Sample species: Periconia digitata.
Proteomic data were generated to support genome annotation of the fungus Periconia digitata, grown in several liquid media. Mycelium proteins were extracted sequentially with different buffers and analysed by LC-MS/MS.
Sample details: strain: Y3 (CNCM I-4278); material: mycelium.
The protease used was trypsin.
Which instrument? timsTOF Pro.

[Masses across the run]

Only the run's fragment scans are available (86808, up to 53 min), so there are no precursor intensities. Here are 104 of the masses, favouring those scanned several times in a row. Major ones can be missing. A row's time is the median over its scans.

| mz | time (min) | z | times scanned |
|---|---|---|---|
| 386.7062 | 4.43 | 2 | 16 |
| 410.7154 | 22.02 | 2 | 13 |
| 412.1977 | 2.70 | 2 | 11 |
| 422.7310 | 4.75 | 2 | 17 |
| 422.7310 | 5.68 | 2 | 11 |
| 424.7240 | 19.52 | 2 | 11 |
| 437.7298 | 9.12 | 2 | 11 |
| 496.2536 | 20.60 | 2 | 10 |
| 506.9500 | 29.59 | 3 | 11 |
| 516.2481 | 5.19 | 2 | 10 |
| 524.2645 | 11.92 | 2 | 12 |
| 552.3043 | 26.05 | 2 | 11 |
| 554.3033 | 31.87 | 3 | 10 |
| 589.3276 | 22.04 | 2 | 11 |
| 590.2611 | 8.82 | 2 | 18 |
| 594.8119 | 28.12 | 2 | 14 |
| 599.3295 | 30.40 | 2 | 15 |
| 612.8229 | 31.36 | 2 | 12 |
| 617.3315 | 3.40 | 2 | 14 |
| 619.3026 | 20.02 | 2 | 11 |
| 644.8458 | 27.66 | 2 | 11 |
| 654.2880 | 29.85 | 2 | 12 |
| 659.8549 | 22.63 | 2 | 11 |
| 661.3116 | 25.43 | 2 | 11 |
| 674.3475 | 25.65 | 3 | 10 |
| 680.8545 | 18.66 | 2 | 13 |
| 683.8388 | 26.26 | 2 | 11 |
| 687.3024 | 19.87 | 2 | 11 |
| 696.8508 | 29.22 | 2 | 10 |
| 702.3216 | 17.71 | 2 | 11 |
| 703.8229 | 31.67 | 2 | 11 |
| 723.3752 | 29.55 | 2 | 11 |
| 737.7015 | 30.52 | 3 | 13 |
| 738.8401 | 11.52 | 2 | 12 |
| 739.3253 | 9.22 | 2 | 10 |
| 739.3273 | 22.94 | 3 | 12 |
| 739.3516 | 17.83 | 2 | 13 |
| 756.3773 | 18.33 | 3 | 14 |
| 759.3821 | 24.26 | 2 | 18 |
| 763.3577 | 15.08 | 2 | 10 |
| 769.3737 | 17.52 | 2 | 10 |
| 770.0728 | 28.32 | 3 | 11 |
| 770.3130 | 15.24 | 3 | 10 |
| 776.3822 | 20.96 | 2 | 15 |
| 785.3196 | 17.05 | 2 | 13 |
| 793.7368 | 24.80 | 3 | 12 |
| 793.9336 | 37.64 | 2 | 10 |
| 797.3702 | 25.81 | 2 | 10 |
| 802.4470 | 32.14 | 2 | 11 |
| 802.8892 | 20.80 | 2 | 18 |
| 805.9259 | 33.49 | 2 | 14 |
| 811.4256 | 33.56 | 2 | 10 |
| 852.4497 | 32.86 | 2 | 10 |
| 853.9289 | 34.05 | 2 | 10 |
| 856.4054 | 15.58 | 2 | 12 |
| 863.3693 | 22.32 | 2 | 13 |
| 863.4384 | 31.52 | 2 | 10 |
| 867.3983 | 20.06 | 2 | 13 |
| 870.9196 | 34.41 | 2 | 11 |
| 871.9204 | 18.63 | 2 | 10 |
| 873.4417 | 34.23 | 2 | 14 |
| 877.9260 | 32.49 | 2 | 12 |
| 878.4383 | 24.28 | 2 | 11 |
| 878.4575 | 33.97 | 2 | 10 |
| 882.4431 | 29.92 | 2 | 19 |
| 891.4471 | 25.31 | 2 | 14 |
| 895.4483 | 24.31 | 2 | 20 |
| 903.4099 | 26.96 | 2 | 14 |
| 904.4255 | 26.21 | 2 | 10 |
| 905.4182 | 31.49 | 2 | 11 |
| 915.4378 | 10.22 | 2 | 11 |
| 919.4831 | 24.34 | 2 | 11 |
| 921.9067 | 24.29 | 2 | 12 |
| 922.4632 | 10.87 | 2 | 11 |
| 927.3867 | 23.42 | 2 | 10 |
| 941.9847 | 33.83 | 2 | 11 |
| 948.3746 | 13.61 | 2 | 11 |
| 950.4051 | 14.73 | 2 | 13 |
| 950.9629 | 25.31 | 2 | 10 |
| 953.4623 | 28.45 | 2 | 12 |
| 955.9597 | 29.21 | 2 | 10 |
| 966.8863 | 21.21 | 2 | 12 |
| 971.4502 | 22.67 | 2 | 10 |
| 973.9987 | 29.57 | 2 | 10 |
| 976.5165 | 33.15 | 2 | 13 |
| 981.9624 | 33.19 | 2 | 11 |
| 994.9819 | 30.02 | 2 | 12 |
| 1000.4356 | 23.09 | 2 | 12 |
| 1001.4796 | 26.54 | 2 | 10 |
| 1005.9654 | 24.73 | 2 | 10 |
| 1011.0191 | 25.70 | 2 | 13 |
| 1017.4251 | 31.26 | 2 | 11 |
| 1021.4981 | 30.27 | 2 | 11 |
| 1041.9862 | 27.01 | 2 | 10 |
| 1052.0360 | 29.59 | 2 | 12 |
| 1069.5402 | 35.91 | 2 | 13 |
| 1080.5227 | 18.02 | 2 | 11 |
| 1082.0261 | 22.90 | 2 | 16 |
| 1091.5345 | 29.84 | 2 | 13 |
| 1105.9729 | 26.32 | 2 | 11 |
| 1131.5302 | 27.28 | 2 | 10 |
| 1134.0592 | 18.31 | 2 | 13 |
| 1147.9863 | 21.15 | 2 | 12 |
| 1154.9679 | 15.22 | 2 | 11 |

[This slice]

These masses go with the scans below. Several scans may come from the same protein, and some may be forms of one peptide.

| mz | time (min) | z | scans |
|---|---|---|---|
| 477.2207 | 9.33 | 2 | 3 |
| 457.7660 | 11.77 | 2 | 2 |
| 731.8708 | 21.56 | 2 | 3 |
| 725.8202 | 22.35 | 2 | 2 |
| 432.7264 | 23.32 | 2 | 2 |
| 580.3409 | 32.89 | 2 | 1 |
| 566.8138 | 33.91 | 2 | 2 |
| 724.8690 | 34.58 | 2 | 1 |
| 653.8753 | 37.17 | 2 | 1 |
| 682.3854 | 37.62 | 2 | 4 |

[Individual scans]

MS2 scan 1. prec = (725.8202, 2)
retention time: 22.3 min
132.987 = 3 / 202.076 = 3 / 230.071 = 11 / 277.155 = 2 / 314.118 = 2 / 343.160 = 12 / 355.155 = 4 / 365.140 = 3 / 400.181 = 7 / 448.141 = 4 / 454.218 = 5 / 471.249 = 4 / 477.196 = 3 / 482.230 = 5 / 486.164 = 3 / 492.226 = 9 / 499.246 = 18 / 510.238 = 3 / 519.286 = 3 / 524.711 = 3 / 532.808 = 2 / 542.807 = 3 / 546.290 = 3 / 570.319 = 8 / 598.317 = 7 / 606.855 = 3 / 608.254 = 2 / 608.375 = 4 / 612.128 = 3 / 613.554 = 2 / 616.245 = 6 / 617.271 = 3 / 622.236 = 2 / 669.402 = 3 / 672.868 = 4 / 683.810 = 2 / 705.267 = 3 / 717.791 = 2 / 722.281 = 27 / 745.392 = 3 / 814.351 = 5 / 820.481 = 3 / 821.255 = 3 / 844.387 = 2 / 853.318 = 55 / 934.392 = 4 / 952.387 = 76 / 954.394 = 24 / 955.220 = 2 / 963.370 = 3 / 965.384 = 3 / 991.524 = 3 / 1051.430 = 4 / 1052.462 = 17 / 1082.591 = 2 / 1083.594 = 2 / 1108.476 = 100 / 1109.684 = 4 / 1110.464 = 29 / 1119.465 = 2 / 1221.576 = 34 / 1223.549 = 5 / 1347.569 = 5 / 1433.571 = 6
Peak identities: 492.226 y4 | 722.281 y6 +DD | 853.318 y7 +M | 952.387 y8 +V | 1108.476 y10 +GV | 1221.576 y11 +I | 343.160 b3 +NDI | 400.181 b4 +G | 499.246 b5 +V | 598.317 b6 +V | 844.387 b8 +MD | 570.319 a6
Top candidate: NDIGVVMDDSEEK (very strong)
From: Mediator of RNA polymerase II transcription subunit 17 (MED17, A0A9W4XQT4)

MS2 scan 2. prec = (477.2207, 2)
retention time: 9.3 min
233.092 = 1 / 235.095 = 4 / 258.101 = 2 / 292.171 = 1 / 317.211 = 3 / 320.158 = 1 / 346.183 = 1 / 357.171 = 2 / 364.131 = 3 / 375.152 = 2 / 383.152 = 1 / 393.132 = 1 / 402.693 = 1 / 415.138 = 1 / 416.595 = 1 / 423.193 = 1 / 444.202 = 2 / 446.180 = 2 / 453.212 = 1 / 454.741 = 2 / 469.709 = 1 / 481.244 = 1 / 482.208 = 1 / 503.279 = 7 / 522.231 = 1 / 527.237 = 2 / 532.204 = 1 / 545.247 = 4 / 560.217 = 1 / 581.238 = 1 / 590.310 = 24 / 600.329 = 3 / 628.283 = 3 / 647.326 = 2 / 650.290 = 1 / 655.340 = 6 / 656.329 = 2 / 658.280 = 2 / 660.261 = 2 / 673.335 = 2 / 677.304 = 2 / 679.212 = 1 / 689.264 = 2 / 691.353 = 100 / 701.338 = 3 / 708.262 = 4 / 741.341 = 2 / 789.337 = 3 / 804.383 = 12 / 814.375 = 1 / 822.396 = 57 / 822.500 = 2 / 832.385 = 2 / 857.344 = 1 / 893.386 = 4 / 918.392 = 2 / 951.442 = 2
Peak identities: 317.211 y3 +AVK | 503.279 y5 +GE | 590.310 y6 +S | 691.353 y7 +T | 346.183 y7++ | 822.396 y8 +M | 364.131 b3 +MMT | 708.262 b7 | 804.383 y8-H2O | 402.693 y8-H2O++ | 235.095 a2 | 233.092 int(MT) | 357.171 int(GEAV)
Top candidate: MMTSGEAVK (very strong)
From: ADP/ATP translocase (PDIGIT_LOCUS3987, A0A9W4U8G7)

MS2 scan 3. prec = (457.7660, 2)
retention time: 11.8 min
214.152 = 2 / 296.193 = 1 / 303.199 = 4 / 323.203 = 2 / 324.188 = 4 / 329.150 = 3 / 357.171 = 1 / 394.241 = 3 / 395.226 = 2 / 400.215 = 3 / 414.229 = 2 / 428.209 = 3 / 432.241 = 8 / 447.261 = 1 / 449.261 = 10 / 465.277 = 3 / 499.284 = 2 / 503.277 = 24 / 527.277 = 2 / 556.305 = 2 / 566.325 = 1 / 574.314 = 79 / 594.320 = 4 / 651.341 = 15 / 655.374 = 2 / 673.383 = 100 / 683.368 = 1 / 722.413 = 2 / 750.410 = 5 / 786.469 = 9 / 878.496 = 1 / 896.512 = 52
Peak identities: 303.199 y3 +GVK | 432.241 y4 +E | 503.277 y5 +A | 574.314 y6 +A | 673.383 y7 +V | 786.469 y8 +I | 414.229 y4-H2O | 556.305 y6-H2O | 655.374 y7-H2O | 323.203 b3-H2O | 324.188 b3-NH3 | 394.241 b4-H2O | 395.226 b4-NH3 | 465.277 b5-H2O | 594.320 b6-H2O | 651.341 b7-H2O | 750.410 b8-H2O | 214.152 a2 | 357.171 int(AEGV)
Top candidate: QIVAAEGVK (very strong)
From: ADP/ATP translocase (PDIGIT_LOCUS3987, A0A9W4U8G7)

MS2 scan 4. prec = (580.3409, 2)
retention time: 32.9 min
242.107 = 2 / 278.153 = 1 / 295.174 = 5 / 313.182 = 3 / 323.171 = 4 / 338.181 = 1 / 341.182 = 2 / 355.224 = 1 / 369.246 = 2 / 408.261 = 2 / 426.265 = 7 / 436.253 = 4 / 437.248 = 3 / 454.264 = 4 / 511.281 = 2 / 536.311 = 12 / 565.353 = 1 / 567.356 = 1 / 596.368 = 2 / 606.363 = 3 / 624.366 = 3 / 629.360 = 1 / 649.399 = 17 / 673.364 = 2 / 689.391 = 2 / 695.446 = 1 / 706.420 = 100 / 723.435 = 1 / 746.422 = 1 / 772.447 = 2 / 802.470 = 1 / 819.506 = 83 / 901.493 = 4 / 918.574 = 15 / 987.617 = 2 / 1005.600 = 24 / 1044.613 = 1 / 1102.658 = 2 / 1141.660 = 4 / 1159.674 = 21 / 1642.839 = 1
Peak identities: 338.181 y2 +YR | 437.248 y3 +V | 536.311 y4 +V | 649.399 y5 +I | 706.420 y6 +G | 819.506 y7 +L | 918.574 y8 +V | 1005.600 y9 +S | 1102.658 y10 +P | 341.182 b4 | 454.264 b5 +L | 511.281 b6 +G | 624.366 b7 +I | 723.435 b8 +V | 689.391 y6-NH3 | 802.470 y7-NH3 | 323.171 b4-H2O | 436.253 b5-H2O | 606.363 b7-H2O | 426.265 a5 | 1159.674 p | 369.246 int(GIVV)
Top candidate: GPSVLGIVVYR (very strong)
From: ADP/ATP translocase (PDIGIT_LOCUS3987, A0A9W4U8G7)

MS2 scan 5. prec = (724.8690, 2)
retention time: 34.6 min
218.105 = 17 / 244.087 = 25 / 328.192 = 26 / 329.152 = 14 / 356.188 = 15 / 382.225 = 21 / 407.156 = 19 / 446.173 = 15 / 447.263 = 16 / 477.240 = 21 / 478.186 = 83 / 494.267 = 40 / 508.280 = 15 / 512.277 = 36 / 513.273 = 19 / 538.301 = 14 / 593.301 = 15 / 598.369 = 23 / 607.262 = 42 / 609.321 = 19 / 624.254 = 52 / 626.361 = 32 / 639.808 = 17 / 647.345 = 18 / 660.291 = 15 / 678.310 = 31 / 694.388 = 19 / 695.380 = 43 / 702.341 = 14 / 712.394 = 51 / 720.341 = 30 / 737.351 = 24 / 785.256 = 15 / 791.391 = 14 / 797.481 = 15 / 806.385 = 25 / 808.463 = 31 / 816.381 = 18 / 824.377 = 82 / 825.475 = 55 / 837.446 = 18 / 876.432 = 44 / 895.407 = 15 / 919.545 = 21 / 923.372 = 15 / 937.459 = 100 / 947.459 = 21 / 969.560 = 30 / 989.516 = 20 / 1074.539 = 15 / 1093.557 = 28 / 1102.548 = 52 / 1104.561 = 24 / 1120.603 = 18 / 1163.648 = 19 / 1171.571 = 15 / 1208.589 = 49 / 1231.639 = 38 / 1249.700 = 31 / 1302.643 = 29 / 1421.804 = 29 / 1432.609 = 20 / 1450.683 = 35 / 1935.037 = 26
Peak identities: 624.254 y5 | 737.351 y6 +I | 824.377 y7 +S | 937.459 y8 +L | 1093.557 y10 +GV | 356.188 b5 | 512.277 b7 +GV | 712.394 b9 +LS | 825.475 b10 +I | 1231.639 b13 +YDQ | 1302.643 b14 +A | 329.152 y3-NH3 | 494.267 b7-H2O | 694.388 b9-H2O | 797.481 a10 | 407.156 int(YDQ)
Top candidate: GVAGAGVLSIYDQAQ (very strong)
From: ADP/ATP translocase (PDIGIT_LOCUS3987, A0A9W4U8G7)

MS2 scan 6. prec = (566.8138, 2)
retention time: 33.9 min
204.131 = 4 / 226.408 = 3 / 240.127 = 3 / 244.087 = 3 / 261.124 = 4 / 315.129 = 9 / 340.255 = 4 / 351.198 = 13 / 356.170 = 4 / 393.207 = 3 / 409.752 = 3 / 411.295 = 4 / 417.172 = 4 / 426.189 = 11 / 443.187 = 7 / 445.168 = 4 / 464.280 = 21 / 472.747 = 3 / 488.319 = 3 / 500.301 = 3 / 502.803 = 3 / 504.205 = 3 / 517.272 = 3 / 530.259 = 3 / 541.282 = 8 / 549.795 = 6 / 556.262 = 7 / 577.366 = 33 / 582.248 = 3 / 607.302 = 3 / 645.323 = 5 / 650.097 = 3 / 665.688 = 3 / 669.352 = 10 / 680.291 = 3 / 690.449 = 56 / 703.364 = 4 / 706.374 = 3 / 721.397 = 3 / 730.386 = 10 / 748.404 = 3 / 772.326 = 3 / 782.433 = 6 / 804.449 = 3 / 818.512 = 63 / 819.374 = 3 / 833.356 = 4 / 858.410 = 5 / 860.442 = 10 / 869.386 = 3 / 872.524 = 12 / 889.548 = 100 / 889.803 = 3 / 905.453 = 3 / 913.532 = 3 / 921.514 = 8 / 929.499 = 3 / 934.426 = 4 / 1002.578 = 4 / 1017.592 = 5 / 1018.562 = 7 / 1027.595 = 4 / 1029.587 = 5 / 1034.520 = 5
Peak identities: 204.131 y2 +GK | 351.198 y3 +F | 464.280 y4 +I | 577.366 y5 +L | 690.449 y6 +L | 818.512 y7 +Q | 409.752 y7++ | 889.548 y8 +A | 1017.592 y9 +Q | 244.087 b2 +DQ | 315.129 b3 +A | 443.187 b4 +Q | 556.262 b5 +L | 669.352 b6 +L | 782.433 b7 +I | 929.499 b8 +F | 872.524 y8-NH3 | 340.255 int(LLI)
Top candidate: DQAQLLIFGK (very strong)
From: ADP/ATP translocase (PDIGIT_LOCUS3987, A0A9W4U8G7)

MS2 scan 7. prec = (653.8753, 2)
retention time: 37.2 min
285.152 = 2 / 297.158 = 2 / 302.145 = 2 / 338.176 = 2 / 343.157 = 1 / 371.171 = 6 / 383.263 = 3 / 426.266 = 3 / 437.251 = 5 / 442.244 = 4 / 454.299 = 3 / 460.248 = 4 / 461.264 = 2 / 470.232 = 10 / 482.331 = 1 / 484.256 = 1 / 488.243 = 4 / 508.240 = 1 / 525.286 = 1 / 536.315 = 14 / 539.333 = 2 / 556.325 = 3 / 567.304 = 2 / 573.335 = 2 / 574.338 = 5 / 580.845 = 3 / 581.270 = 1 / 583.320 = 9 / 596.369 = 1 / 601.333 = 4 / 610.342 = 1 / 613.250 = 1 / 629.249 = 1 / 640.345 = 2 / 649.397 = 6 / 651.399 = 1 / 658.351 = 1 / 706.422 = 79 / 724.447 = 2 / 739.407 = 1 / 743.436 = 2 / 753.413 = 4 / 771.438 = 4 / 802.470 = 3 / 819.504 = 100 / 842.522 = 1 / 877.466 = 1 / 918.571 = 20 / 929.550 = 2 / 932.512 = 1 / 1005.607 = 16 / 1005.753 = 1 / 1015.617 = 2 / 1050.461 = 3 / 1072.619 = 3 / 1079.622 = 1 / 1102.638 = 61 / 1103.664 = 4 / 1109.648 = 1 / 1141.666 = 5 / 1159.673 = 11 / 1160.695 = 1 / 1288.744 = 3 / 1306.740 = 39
Against scan 4, the neutral mass is about 147.07 Da heavier. Shared peaks include that scan's y3, y4, y5, y6, y7, y8, y9 and y10. Moved by the same mass: that scan's b4 to 488.243 (b5 here), b5 to 601.333 (b6 here), b6 to 658.351 (b7 here), b7 to 771.438 (b8 here).
Peak identities: 338.176 y2 +YR | 437.251 y3 +V | 536.315 y4 +V | 649.397 y5 +I | 706.422 y6 +G | 819.504 y7 +L | 918.571 y8 +V | 1005.607 y9 +S | 1102.638 y10 +P | 1159.673 y11 +G | 302.145 b3 +FGP | 488.243 b5 +SV | 601.333 b6 +L | 658.351 b7 +G | 771.438 b8 +I | 802.470 y7-NH3 | 1141.666 y11-H2O | 371.171 b4-H2O | 470.232 b5-H2O | 583.320 b6-H2O | 640.345 b7-H2O | 753.413 b8-H2O | 573.335 a6 | 743.436 a8 | 1306.740 p | 383.263 int(VLGI)
Top candidate: FGPSVLGIVVYR (very strong)
From: ADP/ATP translocase (PDIGIT_LOCUS3987, A0A9W4U8G7)

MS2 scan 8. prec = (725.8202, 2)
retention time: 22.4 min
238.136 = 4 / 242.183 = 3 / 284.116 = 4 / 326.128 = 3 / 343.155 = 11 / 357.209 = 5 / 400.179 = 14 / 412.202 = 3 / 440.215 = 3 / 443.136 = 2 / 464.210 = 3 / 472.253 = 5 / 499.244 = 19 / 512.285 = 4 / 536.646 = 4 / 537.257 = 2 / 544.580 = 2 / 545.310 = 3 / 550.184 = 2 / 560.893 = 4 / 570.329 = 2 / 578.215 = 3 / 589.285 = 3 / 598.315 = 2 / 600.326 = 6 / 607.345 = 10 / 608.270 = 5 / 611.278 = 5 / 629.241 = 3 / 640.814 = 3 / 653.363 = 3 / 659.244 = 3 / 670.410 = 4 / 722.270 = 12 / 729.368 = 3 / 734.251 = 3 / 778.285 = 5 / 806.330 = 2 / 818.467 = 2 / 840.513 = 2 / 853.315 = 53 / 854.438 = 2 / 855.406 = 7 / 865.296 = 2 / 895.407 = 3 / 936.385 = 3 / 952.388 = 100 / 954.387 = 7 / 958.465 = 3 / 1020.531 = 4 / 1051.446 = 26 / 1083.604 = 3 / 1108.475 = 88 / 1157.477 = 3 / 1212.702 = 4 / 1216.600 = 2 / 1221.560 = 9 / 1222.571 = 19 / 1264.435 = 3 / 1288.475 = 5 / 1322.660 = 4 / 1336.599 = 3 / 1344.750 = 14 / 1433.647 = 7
Same precursor as scan 1 and at about the same time. Recurring here: scan 1's b4, b5, b6, y6, y7, y8, y10 and y11.
Peak identities: 722.270 y6 | 853.315 y7 +M | 952.388 y8 +V | 1051.446 y9 +V | 1108.475 y10 +G | 1221.560 y11 +I | 611.278 y11++ | 1336.599 y12 +D | 343.155 b3 +NDI | 400.179 b4 +G | 499.244 b5 +V | 598.315 b6 +V | 729.368 b7 +M | 326.128 b3-NH3 | 1157.477 b11-H2O
Top candidate: NDIGVVMDDSEEK (very strong)
From: Mediator of RNA polymerase II transcription subunit 17 (MED17, A0A9W4XQT4)

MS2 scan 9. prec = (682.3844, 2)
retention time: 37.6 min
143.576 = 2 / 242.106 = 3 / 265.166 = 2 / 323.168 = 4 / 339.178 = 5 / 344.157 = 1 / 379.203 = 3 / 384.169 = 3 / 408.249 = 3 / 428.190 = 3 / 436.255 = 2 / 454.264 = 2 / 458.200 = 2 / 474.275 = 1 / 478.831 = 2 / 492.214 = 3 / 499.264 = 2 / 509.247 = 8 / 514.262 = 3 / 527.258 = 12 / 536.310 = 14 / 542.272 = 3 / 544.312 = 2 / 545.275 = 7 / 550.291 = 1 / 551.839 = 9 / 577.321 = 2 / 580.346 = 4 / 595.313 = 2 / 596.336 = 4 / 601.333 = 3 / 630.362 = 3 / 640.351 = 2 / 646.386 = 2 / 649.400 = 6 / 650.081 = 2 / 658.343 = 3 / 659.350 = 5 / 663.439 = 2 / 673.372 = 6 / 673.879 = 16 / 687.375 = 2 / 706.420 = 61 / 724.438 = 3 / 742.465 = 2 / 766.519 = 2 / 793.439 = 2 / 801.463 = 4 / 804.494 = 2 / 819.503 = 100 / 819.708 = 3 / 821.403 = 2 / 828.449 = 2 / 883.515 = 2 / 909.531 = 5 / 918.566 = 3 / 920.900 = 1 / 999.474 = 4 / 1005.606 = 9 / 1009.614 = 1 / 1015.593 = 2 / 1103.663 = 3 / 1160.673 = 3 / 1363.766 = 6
Against scan 7, the neutral mass is about 57.02 Da heavier. Shared peaks include scan 7's y4, y5, y6, y7, y8 and y9. Moved by the same mass: that scan's b5 to 545.275 (b6 here), b6 to 658.343 (b7 here), b8 to 828.449 (b9 here).
Peak identities: 536.310 y4 | 649.400 y5 +I | 706.420 y6 +G | 819.503 y7 +L | 918.566 y8 +V | 1005.606 y9 +S | 551.839 y10++ +P | 580.346 y11++ +G | 545.275 b6 | 658.343 b7 +L | 828.449 b9 +GI | 428.190 b5-H2O | 527.258 b6-H2O | 640.351 b7-H2O | 909.531 b10-H2O | 673.372 p-H2O++ | 673.879 p-NH3++ | 1363.766 p | 454.264 int(PSVLG)
Top candidate: GFGPSVLGIVVYR (very strong)
From: ADP/ATP translocase (PDIGIT_LOCUS3987, A0A9W4U8G7)

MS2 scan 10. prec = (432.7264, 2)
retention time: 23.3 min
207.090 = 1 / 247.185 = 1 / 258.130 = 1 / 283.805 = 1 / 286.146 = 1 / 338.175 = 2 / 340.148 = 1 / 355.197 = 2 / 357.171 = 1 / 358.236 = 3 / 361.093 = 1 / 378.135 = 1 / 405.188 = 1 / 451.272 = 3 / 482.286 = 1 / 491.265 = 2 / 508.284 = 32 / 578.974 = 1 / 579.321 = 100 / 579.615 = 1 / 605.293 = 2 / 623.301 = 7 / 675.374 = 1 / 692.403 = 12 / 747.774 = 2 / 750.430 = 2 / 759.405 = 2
Peak identities: 508.284 y4 | 579.321 y5 +A | 692.403 y6 +I | 357.171 b4 | 675.374 y6-NH3
Top candidate: DGIAGLYR (very strong)
From: ADP/ATP translocase (PDIGIT_LOCUS3987, A0A9W4U8G7)

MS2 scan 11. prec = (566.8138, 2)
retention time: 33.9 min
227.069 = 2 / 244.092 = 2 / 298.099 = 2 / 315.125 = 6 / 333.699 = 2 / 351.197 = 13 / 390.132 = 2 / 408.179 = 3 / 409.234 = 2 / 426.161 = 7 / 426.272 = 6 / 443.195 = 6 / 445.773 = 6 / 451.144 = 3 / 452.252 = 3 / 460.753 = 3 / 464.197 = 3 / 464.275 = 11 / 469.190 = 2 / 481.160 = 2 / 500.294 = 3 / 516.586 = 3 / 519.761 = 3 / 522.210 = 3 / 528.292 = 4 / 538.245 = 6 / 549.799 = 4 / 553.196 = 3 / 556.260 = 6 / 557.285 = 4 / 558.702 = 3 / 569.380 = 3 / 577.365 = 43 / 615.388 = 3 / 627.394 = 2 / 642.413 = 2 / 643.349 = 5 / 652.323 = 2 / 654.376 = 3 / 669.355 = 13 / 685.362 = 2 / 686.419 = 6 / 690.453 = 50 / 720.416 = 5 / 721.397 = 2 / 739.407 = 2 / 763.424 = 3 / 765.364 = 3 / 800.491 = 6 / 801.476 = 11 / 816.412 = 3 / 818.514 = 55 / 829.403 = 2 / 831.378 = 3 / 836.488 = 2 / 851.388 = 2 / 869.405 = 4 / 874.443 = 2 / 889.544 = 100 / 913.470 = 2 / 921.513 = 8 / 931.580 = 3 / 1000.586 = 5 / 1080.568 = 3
The same precursor as scan 6 and at about the same time. Shared peaks include scan 6's b3, b4, b6, y3, y5, y6, y7 and y8.
Peak identities: 351.197 y3 +FGK | 577.365 y5 +LI | 690.453 y6 +L | 818.514 y7 +Q | 889.544 y8 +A | 244.092 b2 +DQ | 315.125 b3 +A | 443.195 b4 +Q | 669.355 b6 +LL | 801.476 y7-NH3 | 1000.586 y9-NH3 | 227.069 b2-NH3 | 298.099 b3-NH3 | 426.161 b4-NH3 | 652.323 b6-NH3 | 426.272 int(AQLL)
Top candidate: DQAQLLIFGK (very strong)
From: ADP/ATP translocase (PDIGIT_LOCUS3987, A0A9W4U8G7)

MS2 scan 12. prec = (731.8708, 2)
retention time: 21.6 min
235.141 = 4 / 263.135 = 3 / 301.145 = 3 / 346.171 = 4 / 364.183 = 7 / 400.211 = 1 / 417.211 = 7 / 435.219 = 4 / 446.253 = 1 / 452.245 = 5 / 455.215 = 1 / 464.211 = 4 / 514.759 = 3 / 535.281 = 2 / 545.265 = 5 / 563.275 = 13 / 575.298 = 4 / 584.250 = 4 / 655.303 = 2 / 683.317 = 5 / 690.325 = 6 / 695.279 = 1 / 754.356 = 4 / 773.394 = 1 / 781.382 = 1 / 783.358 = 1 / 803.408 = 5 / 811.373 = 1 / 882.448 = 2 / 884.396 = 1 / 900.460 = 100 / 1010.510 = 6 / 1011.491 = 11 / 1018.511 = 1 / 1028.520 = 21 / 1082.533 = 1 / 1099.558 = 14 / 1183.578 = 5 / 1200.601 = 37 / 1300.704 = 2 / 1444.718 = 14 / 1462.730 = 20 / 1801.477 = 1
Peak identities: 803.408 y7 | 900.460 y8 +P | 1028.520 y9 +Q | 514.759 y9++ | 435.219 b4 | 563.275 b5 +Q | 882.448 y8-H2O | 1010.510 y9-H2O | 1011.491 y9-NH3 | 417.211 b4-H2O | 545.265 b5-H2O | 1462.730 p
Top candidate: TYIGQPVFGSEHK (weak)
From: Mediator of RNA polymerase II transcription subunit 17 (MED17, A0A9W4XQT4), if the peptide is right

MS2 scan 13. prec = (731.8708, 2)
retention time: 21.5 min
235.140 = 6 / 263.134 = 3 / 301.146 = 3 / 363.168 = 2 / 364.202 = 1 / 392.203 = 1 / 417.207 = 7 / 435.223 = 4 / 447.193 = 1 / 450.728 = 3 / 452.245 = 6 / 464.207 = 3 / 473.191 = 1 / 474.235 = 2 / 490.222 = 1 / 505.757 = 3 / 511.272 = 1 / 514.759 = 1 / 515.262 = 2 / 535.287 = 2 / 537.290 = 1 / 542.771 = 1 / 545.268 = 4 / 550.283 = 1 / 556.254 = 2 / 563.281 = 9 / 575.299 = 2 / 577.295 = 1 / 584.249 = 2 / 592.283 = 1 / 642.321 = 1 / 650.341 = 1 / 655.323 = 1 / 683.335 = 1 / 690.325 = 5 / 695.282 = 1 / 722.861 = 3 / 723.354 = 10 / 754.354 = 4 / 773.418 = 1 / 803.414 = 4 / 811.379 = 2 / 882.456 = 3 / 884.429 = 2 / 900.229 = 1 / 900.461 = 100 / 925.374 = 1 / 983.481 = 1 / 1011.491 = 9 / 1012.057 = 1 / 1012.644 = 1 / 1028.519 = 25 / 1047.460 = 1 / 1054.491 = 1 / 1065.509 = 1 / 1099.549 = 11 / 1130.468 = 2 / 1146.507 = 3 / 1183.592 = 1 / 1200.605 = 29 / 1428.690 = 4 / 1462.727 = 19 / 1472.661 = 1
Peak identities: 803.414 y7 | 900.461 y8 +P | 450.728 y8++ | 1028.519 y9 +Q | 514.759 y9++ | 435.223 b4 | 563.281 b5 +Q | 882.456 y8-H2O | 1011.491 y9-NH3 | 505.757 y9-H2O++ | 417.207 b4-H2O | 545.268 b5-H2O | 642.321 b6-H2O | 535.287 a5 | 722.861 p-H2O++ | 723.354 p-NH3++ | 1462.727 p
Top candidate: TYIGQPVFGSEHK (weak)
From: Mediator of RNA polymerase II transcription subunit 17 (MED17, A0A9W4XQT4), if the peptide is right

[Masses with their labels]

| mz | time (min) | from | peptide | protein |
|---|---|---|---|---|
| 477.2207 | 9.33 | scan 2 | MMTSGEAVK | ADP/ATP translocase (A0A9W4U8G7) |
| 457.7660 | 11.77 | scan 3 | QIVAAEGVK | ADP/ATP translocase (A0A9W4U8G7) |
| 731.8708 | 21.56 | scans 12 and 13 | TYIGQPVFGSEHK (uncertain) | MED17, if the peptide is right |
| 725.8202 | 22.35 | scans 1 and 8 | NDIGVVMDDSEEK | MED17 |
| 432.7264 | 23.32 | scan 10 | DGIAGLYR | ADP/ATP translocase (A0A9W4U8G7) |
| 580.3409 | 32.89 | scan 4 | GPSVLGIVVYR | ADP/ATP translocase (A0A9W4U8G7) |
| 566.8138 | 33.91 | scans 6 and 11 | DQAQLLIFGK | ADP/ATP translocase (A0A9W4U8G7) |
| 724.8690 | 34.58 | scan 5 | GVAGAGVLSIYDQAQ | ADP/ATP translocase (A0A9W4U8G7) |
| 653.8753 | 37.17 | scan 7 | FGPSVLGIVVYR | ADP/ATP translocase (A0A9W4U8G7) |
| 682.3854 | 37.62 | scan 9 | GFGPSVLGIVVYR | ADP/ATP translocase (A0A9W4U8G7) |

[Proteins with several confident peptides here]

- Scans 2, 3, 4, 5, 6, 7, 9, 10 and 11: 8 peptides of ADP/ATP translocase (PDIGIT_LOCUS3987, A0A9W4U8G7). These scans cover residues 176-196, 248-256, 266-274 and 287-307 of its 310 residues.